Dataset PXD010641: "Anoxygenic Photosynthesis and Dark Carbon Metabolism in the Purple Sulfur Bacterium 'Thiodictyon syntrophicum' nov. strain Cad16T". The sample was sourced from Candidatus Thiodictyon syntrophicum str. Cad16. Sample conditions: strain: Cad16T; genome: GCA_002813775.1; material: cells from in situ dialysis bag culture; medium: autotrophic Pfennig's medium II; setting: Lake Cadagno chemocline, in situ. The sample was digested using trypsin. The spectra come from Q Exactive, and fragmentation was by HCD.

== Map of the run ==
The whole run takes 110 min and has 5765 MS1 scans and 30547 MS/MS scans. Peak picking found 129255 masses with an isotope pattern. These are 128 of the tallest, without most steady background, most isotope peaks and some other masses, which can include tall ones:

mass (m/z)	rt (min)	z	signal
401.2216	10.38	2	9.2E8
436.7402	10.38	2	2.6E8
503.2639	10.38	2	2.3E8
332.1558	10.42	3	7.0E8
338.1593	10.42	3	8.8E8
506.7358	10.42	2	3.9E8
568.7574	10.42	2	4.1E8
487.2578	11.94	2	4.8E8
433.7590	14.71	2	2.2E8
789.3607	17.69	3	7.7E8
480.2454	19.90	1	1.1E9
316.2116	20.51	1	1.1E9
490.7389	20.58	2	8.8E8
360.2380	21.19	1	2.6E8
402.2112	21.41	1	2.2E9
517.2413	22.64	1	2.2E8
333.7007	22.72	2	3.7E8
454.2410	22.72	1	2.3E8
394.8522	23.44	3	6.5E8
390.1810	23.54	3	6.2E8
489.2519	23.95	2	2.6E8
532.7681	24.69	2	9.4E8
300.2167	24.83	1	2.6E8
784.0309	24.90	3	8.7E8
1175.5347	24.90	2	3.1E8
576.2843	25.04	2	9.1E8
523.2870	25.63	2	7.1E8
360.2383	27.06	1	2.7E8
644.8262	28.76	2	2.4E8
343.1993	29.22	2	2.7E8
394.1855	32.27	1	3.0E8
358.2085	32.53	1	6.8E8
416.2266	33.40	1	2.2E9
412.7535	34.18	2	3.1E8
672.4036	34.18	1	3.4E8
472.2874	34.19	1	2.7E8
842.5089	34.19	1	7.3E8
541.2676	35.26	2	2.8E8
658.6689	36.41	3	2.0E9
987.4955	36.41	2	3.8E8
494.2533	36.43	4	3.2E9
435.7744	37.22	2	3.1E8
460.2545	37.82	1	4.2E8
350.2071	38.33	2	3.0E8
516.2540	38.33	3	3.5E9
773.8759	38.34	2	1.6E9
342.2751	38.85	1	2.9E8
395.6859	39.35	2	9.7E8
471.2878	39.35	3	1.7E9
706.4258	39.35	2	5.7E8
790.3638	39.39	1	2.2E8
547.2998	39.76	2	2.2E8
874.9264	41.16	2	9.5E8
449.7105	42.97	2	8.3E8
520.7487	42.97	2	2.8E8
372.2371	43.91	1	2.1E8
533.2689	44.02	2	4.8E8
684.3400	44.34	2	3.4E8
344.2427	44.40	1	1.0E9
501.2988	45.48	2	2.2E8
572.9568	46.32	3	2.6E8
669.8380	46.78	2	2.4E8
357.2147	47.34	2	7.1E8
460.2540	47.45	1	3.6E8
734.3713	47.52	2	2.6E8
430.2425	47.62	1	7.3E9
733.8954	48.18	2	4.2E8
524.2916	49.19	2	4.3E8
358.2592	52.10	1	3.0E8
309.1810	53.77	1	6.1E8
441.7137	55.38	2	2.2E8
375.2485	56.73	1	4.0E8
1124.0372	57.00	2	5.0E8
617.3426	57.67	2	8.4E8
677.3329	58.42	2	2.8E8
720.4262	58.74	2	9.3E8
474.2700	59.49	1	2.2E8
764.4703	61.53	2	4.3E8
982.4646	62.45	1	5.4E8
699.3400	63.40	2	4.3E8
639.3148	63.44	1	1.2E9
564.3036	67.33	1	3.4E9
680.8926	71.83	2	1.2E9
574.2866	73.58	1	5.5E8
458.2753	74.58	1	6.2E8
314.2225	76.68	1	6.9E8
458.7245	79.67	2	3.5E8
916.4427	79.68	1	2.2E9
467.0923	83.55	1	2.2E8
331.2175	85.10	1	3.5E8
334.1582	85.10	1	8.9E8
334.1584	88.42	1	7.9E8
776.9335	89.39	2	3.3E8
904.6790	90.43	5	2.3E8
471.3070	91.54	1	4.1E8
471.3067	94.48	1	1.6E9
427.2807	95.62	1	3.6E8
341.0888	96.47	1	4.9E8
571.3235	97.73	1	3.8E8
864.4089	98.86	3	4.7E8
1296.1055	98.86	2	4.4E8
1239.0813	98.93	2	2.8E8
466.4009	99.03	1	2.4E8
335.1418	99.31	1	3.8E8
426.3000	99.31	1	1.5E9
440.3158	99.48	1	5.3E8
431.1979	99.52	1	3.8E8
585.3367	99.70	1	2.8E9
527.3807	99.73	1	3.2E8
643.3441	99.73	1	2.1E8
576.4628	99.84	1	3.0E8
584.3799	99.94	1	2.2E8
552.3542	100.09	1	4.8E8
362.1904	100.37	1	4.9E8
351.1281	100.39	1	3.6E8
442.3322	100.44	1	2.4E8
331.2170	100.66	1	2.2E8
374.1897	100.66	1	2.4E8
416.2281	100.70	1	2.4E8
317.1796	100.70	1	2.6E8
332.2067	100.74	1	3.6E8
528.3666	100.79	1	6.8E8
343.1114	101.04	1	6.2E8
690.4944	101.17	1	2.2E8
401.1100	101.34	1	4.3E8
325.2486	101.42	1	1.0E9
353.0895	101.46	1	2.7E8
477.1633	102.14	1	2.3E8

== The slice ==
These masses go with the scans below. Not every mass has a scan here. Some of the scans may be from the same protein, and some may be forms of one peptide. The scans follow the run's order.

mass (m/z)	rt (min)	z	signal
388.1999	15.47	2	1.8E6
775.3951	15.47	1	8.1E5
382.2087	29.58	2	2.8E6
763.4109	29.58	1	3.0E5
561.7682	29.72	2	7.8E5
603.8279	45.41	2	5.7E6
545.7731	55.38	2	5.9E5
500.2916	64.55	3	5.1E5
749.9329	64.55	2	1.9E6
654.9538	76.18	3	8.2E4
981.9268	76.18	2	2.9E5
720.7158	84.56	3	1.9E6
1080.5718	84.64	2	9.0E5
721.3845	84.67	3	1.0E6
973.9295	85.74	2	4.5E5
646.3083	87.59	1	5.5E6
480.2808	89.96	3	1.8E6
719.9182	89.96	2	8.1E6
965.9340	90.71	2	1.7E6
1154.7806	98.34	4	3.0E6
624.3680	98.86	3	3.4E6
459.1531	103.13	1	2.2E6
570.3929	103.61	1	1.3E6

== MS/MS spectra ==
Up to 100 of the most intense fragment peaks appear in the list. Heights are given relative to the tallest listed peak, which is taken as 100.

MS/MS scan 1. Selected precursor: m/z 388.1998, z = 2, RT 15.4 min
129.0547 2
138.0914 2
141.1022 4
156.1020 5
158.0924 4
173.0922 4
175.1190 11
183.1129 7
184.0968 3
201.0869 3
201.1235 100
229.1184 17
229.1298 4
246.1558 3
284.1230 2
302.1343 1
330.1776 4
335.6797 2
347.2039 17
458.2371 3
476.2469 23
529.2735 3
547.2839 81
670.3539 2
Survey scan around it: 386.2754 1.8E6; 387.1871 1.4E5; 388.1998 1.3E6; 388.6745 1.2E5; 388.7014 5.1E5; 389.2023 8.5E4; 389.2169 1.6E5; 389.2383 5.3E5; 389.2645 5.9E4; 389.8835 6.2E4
Peak assignments: y1 +R = 175.1190, y2 +A = 246.1558, y3 +T = 347.2039, y4 +E = 476.2469, y5 +A = 547.2839, b2 +DL = 229.1184, y1-NH3 = 158.0924, y2-NH3 = 229.1298, y3-NH3 = 330.1776, y4-H2O = 458.2371, y5-H2O = 529.2735, a2 = 201.1235, int TA = 173.0922, int AE = 201.0869, int AET-H2O = 284.1230, int AET = 302.1343
Candidates: {"DLAETAR": "99%"}

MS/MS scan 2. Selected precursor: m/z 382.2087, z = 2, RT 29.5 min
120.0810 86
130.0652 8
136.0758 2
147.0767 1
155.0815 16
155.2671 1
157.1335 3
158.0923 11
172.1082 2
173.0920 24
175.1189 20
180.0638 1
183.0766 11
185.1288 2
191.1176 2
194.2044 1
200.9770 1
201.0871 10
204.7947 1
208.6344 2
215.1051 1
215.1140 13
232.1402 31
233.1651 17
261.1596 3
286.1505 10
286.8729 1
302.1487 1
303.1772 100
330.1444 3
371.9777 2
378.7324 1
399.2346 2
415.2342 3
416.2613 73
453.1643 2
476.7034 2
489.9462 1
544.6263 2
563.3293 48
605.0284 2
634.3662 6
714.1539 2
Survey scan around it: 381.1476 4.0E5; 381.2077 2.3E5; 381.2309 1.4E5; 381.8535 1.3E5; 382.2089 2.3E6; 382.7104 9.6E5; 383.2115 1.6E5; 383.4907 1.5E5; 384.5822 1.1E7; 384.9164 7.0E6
Peak assignments: y1 +R = 175.1189, y2 +G = 232.1402, y3 +A = 303.1772, y4 +L = 416.2613, y4²⁺ = 208.6344, y5 +F = 563.3293, y6 +A = 634.3662, b2 +EA = 201.0871, y1-NH3 = 158.0923, y2-NH3 = 215.1140, y3-NH3 = 286.1505, y4-NH3 = 399.2346, b2-H2O = 183.0766, b3-H2O = 330.1444, a2 = 173.0920, int LA-CO = 157.1335, int LA = 185.1288, int FL-CO = 233.1651, int FL = 261.1596, imm F = 120.0810
Candidates: {"EAFLAGR": "99%"}

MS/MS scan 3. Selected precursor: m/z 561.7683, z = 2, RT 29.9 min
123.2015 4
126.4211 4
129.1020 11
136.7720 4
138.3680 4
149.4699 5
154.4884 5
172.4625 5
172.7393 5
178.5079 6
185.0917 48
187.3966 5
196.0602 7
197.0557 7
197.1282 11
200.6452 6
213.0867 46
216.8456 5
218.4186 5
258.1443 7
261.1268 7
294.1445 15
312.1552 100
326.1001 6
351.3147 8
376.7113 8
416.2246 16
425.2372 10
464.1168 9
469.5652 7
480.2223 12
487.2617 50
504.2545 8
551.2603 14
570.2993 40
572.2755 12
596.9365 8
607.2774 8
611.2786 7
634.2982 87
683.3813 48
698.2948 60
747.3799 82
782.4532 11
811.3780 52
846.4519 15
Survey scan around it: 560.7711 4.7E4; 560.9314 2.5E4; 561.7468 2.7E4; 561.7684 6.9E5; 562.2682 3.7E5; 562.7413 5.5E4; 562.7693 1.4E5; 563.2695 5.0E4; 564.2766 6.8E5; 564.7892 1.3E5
Peak assignments: y4 = 480.2223, y5 +A = 551.2603, y6 +M[Oxidation] = 698.2948, y7 +L = 811.3780, y9²⁺ +PV = 504.2545, b2 +DP = 213.0867, b3 +V = 312.1552, b4 +L = 425.2372, b5 +M[Oxidation] = 572.2755, y4-CH4SO = 416.2246, y5-CH4SO = 487.2617, y6-CH4SO = 634.2982, y7-CH4SO = 747.3799, y8-CH4SO = 846.4519, b3-H2O = 294.1445, a2 = 185.0917, int PV = 197.1282, int LM[Oxidation] = 261.1268
Candidates: {"DPVLM[Oxidation]ASAM[Oxidation]R": "99%"}

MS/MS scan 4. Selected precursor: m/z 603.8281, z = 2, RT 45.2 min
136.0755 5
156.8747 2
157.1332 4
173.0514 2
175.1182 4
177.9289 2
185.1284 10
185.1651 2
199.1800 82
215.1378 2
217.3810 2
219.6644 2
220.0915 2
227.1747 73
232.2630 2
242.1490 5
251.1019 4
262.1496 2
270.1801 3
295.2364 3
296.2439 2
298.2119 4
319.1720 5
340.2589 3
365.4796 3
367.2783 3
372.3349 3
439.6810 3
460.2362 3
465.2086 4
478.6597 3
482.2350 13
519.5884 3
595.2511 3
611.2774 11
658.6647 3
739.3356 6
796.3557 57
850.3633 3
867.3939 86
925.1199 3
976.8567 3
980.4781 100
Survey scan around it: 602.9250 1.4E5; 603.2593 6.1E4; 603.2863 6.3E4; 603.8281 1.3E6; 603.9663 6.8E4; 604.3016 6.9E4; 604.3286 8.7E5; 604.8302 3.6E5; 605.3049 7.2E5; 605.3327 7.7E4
Peak assignments: y1 +R = 175.1182, y2 +S = 262.1496, y3 +G = 319.1720, y4 +Y = 482.2350, y5 +E = 611.2774, y6 +Q = 739.3356, y7 +G = 796.3557, y8 +A = 867.3939, y9 +I = 980.4781, b2 +LI = 227.1747, b3 +I = 340.2589, y4-NH3 = 465.2086, y8-NH3 = 850.3633, a2 = 199.1800, int IA-CO = 157.1332, int IA = 185.1284, int IAG = 242.1490, int IIA = 298.2119, imm Y = 136.0755
Candidates: {"LIIAGQEYGSR": "99%"}

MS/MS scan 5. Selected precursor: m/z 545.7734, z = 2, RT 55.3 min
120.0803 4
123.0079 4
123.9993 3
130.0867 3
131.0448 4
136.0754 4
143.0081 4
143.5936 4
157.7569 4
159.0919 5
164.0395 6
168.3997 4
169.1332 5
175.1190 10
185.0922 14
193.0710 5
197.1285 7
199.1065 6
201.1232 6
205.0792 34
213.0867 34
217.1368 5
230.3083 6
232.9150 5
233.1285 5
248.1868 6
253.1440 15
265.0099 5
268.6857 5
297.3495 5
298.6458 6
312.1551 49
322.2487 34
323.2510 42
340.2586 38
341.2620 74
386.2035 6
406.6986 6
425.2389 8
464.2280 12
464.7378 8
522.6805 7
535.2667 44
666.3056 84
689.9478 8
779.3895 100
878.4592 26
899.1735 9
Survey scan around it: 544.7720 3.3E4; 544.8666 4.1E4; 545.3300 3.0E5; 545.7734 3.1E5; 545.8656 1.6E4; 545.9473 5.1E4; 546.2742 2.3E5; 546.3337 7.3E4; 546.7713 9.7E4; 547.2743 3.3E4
Against scan 3, the neutral mass is about 31.99 Da lighter. Recurring here: scan 3's b2, b3 and b4. Moved by the same mass: scan 3's y6 to 666.3056, y7 to 779.3895.
Peak assignments: y1 +R = 175.1190, y4 +SAM = 464.2280, y5 +A = 535.2667, y6 +M = 666.3056, y7 +L = 779.3895, y8 +V = 878.4592, b2 +DP = 213.0867, b3 +V = 312.1551, b4 +L = 425.2389, a2 = 185.0922, int PV-CO = 169.1332, int PV = 197.1285
Candidates: {"DPVLMASAMR": "99%"}

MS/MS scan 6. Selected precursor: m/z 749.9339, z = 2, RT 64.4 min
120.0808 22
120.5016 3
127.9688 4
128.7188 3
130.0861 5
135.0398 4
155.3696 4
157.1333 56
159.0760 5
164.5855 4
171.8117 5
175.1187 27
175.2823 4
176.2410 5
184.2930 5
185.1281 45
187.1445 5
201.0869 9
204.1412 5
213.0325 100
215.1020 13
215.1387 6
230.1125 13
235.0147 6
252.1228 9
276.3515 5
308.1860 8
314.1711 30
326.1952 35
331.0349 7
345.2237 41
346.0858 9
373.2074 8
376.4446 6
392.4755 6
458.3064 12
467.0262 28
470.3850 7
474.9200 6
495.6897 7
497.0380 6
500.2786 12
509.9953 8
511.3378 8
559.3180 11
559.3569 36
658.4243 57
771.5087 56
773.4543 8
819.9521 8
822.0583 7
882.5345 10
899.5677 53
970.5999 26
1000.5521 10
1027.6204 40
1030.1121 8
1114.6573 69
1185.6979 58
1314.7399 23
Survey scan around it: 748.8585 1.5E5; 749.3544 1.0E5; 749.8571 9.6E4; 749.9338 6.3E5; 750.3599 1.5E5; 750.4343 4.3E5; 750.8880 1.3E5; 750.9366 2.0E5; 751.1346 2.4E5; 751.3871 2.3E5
Peak assignments: y1 +R = 175.1187, y3 +AV = 345.2237, y4 +I = 458.3064, y5 +T = 559.3569, y6 +V = 658.4243, y7 +I = 771.5087, y8 +Q = 899.5677, y9 +A = 970.5999, y10 +G = 1027.6204, y11 +S = 1114.6573, y12 +A = 1185.6979, y13 +E = 1314.7399, b2 +AI = 185.1281, b3 +E = 314.1711, y8-NH3 = 882.5345, a2 = 157.1333, int AS = 159.0760, int TI-CO = 187.1445, int EA = 201.0869, int TI = 215.1387
Candidates: {"AIEASGAQIVTIAVR": "99%"}

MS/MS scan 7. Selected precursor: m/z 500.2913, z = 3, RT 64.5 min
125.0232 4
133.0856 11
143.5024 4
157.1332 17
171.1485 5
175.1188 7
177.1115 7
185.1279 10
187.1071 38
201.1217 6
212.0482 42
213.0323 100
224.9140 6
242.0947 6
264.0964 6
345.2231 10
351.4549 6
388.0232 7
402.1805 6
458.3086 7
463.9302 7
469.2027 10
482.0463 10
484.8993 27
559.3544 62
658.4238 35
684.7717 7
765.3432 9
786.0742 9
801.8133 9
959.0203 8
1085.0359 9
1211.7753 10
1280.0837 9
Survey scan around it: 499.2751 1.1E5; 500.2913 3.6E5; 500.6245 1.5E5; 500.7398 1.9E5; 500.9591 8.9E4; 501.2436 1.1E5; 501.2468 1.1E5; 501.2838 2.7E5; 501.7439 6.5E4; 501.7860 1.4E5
Same neutral mass as scan 6, in a different charge state and at about the same time. The peaks in common include scan 6's b2, y1, y3, y4, y5 and y6.
Peak assignments: y1 +R = 175.1188, y3 +AV = 345.2231, y4 +I = 458.3086, y5 +T = 559.3544, y6 +V = 658.4238, b2 +AI = 185.1279, a2 = 157.1332
Candidates: {"AIEASGAQIVTIAVR": "90%"}

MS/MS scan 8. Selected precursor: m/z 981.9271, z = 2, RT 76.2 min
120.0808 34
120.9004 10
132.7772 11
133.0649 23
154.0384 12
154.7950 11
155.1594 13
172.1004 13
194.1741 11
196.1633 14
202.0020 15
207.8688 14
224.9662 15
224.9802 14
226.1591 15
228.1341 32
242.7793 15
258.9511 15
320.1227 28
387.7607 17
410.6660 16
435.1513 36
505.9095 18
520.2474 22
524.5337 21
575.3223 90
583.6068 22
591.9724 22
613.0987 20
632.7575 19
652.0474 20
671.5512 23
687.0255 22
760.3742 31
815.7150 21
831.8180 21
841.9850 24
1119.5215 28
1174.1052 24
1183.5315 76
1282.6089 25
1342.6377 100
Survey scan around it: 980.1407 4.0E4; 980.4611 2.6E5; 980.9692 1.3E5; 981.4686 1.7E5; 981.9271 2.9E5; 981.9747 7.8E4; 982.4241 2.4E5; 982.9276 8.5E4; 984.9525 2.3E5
Peak assignments: y5 = 575.3223, y10 = 1183.5315, y11 +V = 1282.6089, b3 +DGF = 320.1227, b4 +D = 435.1513, imm F = 120.0808
Candidates: {"DGFDVM[Oxidation]VYTNDDPIM[Oxidation]AK": "90%"}

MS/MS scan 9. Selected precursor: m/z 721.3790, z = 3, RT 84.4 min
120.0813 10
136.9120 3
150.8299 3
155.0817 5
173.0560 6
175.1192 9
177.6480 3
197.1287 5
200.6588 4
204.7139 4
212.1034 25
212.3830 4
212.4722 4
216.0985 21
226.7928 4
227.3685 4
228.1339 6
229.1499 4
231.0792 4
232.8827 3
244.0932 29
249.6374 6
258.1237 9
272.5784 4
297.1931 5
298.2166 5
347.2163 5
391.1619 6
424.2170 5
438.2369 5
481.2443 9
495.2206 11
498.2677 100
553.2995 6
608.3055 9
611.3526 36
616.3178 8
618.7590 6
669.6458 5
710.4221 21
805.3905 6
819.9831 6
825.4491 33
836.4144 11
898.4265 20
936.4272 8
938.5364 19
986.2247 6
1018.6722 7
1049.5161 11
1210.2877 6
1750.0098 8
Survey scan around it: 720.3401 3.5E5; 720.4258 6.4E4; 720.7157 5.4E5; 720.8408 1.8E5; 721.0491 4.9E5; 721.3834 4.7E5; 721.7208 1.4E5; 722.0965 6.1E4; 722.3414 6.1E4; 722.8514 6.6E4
Peak assignments: y1 +R = 175.1192, y4 +PPE = 498.2677, y4²⁺ = 249.6374, y5 +L = 611.3526, y6 +V = 710.4221, y7 +D = 825.4491, y8 +L = 938.5364, b2 +TN = 216.0985, b9 = 898.4265, y4-NH3 = 481.2443, int PG = 155.0817, int NI = 228.1339
Candidates: {"TNIGQTPGEPN[Deamidated]ILDVLPPER at M+1": "80%", "TNIGQTPGEPNILDVLPPER at M+2": "10%"}
Either deamidation, or the instrument picked a heavier isotope.

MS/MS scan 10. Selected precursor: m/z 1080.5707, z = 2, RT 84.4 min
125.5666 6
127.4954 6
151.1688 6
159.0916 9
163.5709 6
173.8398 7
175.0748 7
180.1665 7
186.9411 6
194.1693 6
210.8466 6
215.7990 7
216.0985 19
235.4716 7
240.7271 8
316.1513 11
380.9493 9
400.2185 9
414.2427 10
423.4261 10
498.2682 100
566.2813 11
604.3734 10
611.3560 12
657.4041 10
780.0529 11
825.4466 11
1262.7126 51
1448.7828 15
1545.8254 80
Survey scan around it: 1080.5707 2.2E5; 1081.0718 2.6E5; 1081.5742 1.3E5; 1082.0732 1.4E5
Peak assignments: y4 = 498.2682, y5 +L = 611.3560, y7 +DV = 825.4466, y11 = 1262.7126, y13 +GE = 1448.7828, y14 +P = 1545.8254, b2 +TN = 216.0985, int IGQT = 400.2185
Candidates: {"TNIGQTPGEPNILDVLPPER": "90%"}

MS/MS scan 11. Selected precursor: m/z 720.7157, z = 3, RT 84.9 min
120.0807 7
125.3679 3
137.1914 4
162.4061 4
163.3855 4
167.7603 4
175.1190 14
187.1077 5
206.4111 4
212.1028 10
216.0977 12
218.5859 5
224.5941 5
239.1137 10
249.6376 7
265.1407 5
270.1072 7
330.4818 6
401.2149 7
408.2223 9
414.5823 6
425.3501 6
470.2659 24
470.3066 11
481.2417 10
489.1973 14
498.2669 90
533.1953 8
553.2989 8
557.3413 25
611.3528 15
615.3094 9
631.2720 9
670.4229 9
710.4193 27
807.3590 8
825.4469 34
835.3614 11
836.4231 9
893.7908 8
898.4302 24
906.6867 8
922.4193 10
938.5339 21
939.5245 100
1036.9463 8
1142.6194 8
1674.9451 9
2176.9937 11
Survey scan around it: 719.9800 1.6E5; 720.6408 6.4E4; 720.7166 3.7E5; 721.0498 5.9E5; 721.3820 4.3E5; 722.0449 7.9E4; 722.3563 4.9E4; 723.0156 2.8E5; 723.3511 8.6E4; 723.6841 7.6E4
The same neutral mass as scan 10, at another charge. Shared peaks include scan 10's b2, y4, y5 and y7.
Peak assignments: y1 +R = 175.1190, y3 +PE = 401.2149, y4 +P = 498.2669, y4²⁺ = 249.6376, y5 +L = 611.3528, y6 +V = 710.4193, y7 +D = 825.4469, y8 +L = 938.5339, b2 +TN = 216.0977, b6 = 615.3094, b9 +PGE = 898.4302, y4-NH3 = 481.2417, int PN = 212.1028, int PNILD = 553.2989
Candidates: {"TNIGQTPGEPNILDVLPPER": "99%"}

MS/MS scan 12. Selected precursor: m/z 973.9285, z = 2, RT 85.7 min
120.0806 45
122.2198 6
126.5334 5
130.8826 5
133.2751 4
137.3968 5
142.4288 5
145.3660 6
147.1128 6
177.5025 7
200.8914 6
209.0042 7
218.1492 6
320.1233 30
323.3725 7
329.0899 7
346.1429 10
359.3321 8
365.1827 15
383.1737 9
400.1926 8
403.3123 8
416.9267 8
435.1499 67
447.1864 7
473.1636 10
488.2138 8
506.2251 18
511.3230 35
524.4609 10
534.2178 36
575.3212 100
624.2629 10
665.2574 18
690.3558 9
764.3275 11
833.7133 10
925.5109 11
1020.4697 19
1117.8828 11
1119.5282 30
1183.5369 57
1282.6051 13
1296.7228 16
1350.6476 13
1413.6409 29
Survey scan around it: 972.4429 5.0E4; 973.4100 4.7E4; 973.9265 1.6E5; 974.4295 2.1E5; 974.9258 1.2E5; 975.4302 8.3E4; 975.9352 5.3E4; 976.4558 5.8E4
Relative to scan 8, this peptide measures about 16.00 Da lighter. Shared peaks include that scan's b3, b4, y5, y10 and y11.
Peak assignments: y1 +K = 147.1128, y2 +A = 218.1492, y3 +M[Oxidation] = 365.1827, y5 +PI = 575.3212, y6 +D = 690.3558, y9 +TND = 1020.4697, y10 +Y = 1183.5369, y11 +V = 1282.6051, y12 +M = 1413.6409, b3 +DGF = 320.1233, b4 +D = 435.1499, b5 +V = 534.2178, b6 +M = 665.2574, b7 +V = 764.3275, y5-CH4SO = 511.3230, y10-CH4SO = 1119.5282, a5 = 506.2251, int DVM = 346.1429, imm F = 120.0806
Candidates: {"DGFDVMVYTNDDPIM[Oxidation]AK": "99%"}

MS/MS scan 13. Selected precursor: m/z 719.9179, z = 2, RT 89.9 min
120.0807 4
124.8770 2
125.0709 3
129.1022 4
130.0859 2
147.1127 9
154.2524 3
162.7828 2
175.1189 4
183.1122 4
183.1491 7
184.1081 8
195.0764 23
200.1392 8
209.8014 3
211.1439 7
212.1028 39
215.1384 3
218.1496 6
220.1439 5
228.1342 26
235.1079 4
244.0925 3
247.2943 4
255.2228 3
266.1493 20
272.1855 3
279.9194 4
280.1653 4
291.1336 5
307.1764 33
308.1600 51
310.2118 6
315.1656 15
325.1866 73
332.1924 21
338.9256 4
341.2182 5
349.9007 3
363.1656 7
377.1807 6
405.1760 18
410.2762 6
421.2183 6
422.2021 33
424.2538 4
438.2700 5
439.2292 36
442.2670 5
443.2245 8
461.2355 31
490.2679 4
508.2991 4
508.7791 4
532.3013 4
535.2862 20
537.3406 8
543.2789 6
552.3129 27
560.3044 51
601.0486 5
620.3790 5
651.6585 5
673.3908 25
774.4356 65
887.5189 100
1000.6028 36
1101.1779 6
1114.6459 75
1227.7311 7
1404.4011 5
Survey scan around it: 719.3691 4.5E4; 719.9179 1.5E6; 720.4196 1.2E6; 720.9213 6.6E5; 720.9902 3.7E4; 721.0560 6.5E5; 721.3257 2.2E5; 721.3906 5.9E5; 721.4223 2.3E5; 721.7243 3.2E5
Peak assignments: y1 +K = 147.1127, y2 +A = 218.1496, y3 +N = 332.1924, y4 +E = 461.2355, y5 +V = 560.3044, y6 +I = 673.3908, y7 +T = 774.4356, y8 +L = 887.5189, y9 +I = 1000.6028, y10 +N = 1114.6459, y11 +L = 1227.7311, b2 +NP = 212.1028, b3 +L = 325.1866, b4 +N = 439.2292, b5 +I = 552.3129, y1-H2O = 129.1022, y1-NH3 = 130.0859, y2-H2O = 200.1392, y3-NH3 = 315.1656, y4-H2O = 443.2245, y5-NH3 = 543.2789, b2-NH3 = 195.0764, b3-H2O = 307.1764, b3-NH3 = 308.1600, b4-H2O = 421.2183, b4-NH3 = 422.2021, b5-NH3 = 535.2862, a2 = 184.1081, int PL-CO = 183.1491, int PL = 211.1439, int LT = 215.1384, int LN = 228.1342, int EN = 244.0925, int LNI = 341.2182, int PLNI = 438.2700, int NILT = 442.2670
Candidates: {"NPLNILTIVENAK": "99%"}

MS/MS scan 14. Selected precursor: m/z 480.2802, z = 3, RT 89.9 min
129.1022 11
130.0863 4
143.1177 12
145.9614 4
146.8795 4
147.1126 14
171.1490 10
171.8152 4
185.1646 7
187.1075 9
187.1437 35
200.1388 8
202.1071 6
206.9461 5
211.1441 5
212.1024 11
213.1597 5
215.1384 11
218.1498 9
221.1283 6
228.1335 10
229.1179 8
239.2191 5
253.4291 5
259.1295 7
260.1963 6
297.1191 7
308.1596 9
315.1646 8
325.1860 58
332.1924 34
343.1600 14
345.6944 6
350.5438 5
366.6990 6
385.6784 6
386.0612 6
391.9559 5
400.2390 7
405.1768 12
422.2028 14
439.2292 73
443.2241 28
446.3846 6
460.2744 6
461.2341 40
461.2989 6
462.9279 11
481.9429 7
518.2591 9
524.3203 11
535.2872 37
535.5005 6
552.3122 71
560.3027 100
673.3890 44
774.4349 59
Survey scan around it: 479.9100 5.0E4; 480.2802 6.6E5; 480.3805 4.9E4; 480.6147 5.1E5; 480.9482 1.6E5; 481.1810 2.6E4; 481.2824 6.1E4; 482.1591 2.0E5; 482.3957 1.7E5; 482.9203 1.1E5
The same neutral mass as scan 13, in a different charge state and at about the same time. Shared peaks include scan 13's b5, y1, y2, y3, y4, y5, y6 and y7.
Peak assignments: y1 +K = 147.1126, y2 +A = 218.1498, y3 +N = 332.1924, y4 +E = 461.2341, y5 +V = 560.3027, y6 +I = 673.3890, y7 +T = 774.4349, b2 +NP = 212.1024, b3 +L = 325.1860, b4 +N = 439.2292, b5 +I = 552.3122, y1-H2O = 129.1022, y1-NH3 = 130.0863, y2-H2O = 200.1388, y3-NH3 = 315.1646, y4-H2O = 443.2241, b3-NH3 = 308.1596, b4-NH3 = 422.2028, b5-NH3 = 535.2872, a5 = 524.3203, int IV-CO = 185.1646, int LT-CO = 187.1437, int PL = 211.1441, int IV = 213.1597, int LT = 215.1384, int LN = 228.1335, int VE = 229.1179, int VEN = 343.1600
Candidates: {"NPLNILTIVENAK": "99%"}

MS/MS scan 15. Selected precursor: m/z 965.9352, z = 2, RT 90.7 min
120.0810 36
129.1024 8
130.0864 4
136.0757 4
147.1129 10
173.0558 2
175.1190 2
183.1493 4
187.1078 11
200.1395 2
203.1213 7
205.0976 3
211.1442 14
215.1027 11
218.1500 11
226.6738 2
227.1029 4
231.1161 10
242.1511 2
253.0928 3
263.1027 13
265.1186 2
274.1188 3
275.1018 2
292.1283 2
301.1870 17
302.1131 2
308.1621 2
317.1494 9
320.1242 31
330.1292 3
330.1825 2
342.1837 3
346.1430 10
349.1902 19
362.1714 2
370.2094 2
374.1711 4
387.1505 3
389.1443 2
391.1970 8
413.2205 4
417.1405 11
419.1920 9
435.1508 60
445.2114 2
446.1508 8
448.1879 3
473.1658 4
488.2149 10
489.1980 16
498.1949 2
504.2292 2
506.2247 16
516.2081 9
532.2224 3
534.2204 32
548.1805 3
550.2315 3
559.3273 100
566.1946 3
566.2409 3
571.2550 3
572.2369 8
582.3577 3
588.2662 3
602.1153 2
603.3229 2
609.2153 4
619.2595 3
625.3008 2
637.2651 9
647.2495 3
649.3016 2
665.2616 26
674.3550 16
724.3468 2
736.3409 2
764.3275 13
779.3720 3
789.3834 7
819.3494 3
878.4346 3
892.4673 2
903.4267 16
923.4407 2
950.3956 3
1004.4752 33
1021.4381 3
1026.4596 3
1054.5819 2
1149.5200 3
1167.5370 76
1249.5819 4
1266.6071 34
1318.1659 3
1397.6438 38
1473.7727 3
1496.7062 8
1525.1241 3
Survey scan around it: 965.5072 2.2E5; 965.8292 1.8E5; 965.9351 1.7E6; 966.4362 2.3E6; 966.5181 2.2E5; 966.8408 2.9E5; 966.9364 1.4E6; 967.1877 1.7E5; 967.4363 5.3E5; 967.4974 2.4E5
Relative to scan 12, the neutral mass is about 15.99 Da lighter. The peaks in common include that scan's b3, b4, b5, b6, b7, y1 and y2. Shifted by that mass: that scan's y3 to 349.1902, y5 to 559.3273, y6 to 674.3550, y9 to 1004.4752, y10 to 1167.5370.
Peak assignments: y1 +K = 147.1129, y2 +A = 218.1500, y3 +M = 349.1902, y5 +PI = 559.3273, y6 +D = 674.3550, y7 +D = 789.3834, y8 +N = 903.4267, y9 +T = 1004.4752, y10 +Y = 1167.5370, y11 +V = 1266.6071, y12 +M = 1397.6438, y13 +V = 1496.7062, b2 +DG = 173.0558, b3 +F = 320.1242, b4 +D = 435.1508, b5 +V = 534.2204, b6 +M = 665.2616, b7 +V = 764.3275, y1-H2O = 129.1024, y1-NH3 = 130.0864, y2-H2O = 200.1395, y10-H2O = 1149.5200, y11-NH3 = 1249.5819, b3-H2O = 302.1131, b4-H2O = 417.1405, b5-H2O = 516.2081, b6-H2O = 647.2495, a3 = 292.1283, a5 = 506.2247, a6 = 637.2651, int PI-CO = 183.1493, int DV-CO = 187.1078, int VM-CO = 203.1213, int GF = 205.0976, int PI = 211.1442, int DV = 215.1027, int VM = 231.1161, int FD = 263.1027, int YT = 265.1186, int VMV = 330.1825, int PIM = 342.1837, int DVM = 346.1430, int FDV = 362.1714, int PIMA = 413.2205, int GFDV = 419.1920, int DVMV = 445.2114, int TNDD = 446.1508, imm F = 120.0810, imm Y = 136.0757
Candidates: {"DGFDVMVYTNDDPIMAK": "99%"}

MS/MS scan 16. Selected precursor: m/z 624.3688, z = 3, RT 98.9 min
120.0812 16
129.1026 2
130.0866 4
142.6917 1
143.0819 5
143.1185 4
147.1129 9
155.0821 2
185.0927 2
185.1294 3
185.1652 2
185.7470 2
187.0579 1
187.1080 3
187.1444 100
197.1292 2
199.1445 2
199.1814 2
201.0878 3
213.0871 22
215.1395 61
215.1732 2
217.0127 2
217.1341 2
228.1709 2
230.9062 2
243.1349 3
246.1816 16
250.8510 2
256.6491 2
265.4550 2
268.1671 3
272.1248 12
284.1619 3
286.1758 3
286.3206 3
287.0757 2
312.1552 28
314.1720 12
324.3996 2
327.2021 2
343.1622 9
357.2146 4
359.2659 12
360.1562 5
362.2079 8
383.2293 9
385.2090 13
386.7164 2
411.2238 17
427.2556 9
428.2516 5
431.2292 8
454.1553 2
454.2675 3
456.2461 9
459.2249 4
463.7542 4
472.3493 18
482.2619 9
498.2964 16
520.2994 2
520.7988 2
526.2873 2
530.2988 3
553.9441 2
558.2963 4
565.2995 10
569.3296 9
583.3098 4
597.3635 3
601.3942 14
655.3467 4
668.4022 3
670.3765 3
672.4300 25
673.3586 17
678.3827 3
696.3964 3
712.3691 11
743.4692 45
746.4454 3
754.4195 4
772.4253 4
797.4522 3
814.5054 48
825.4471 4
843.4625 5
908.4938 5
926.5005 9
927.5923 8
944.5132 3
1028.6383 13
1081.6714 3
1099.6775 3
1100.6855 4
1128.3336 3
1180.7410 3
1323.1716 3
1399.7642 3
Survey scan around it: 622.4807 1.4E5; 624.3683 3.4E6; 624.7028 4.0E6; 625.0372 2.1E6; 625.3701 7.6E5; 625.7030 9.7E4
Peak assignments: y1 +K = 147.1129, y2 +V = 246.1816, y3 +L = 359.2659, y4 +I = 472.3493, y5 +E = 601.3942, y6 +A = 672.4300, y7 +A = 743.4692, y8 +A = 814.5054, y9 +L = 927.5923, y10 +T = 1028.6383, y11 +A = 1099.6775, b2 +TL = 215.1395, b3 +F = 362.2079, b6 +PDV = 673.3586, b7 +V = 772.4253, b8 +A = 843.4625, b9 +T = 944.5132, y1-H2O = 129.1026, y1-NH3 = 130.0866, y2-H2O = 228.1709, y11-H2O = 1081.6714, y12-H2O = 1180.7410, y15-H2O²⁺ = 746.4454, b2-H2O = 197.1292, b6-H2O = 655.3467, b7-H2O = 754.4195, b8-H2O = 825.4471, b9-H2O = 926.5005, a2 = 187.1444, int AA = 143.0819, int PD-CO = 185.0927, int LA = 185.1294, int VV = 199.1445, int AE = 201.0878, int PD = 213.0871, int EI = 243.1349, int ATL-H2O = 268.1671, int AAE = 272.1248, int ATL = 286.1758, int PDV = 312.1552, int DVV = 314.1720, int LAAA = 327.2021, int AAAE = 343.1622, int ATLA = 357.2146, int FPD = 360.1562, int DVVA = 385.2090, int PDVV = 411.2238, int AEIL = 427.2556, int FPDV = 459.2249, int PDVVA = 482.2619, int PDVVAT = 583.3098, imm F = 120.0812, y11 iso1 = 1100.6855
Candidates: {"TLFPDVVATLAAAEILVK": "99%"}

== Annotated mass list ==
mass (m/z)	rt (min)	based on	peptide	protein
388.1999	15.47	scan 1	DLAETAR	thiG
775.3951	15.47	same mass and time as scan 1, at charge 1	DLAETAR	thiG
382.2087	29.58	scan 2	EAFLAGR	thiG
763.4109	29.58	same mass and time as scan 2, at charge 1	EAFLAGR	thiG
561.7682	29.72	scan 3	DPVLM[Oxidation]ASAM[Oxidation]R	thiG
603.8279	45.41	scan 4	LIIAGQEYGSR	thiG
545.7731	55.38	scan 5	DPVLMASAMR	thiG
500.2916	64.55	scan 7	AIEASGAQIVTIAVR	thiG
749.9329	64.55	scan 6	AIEASGAQIVTIAVR	thiG
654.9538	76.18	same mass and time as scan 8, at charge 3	DGFDVM[Oxidation]VYTNDDPIM[Oxidation]AK	thiG
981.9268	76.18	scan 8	DGFDVM[Oxidation]VYTNDDPIM[Oxidation]AK	thiG
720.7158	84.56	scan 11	TNIGQTPGEPNILDVLPPER	thiG
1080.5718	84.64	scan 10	TNIGQTPGEPNILDVLPPER	thiG
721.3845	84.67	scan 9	TNIGQTPGEPN[Deamidated]ILDVLPPER at M+1 (uncertain)	thiG
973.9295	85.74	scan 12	DGFDVMVYTNDDPIM[Oxidation]AK	thiG
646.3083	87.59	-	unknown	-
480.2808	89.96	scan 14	NPLNILTIVENAK	thiG
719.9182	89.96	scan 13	NPLNILTIVENAK	thiG
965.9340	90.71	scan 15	DGFDVMVYTNDDPIMAK	thiG
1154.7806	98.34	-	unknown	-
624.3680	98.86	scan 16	TLFPDVVATLAAAEILVK	thiG
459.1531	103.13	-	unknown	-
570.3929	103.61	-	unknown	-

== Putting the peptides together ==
- Scans 1, 2, 3, 4, 5, 6, 7, 8, 9, 10, 11, 12, 13, 14, 15 and 16: 9 peptides of Thiazole synthase (thiG, A0A2K8U2L7, Candidatus Thiodictyon). These scans cover residues 11-21, 31-52, 54-73, 116-150, 175-187, 224-233 and 241-247 of its 265 residues.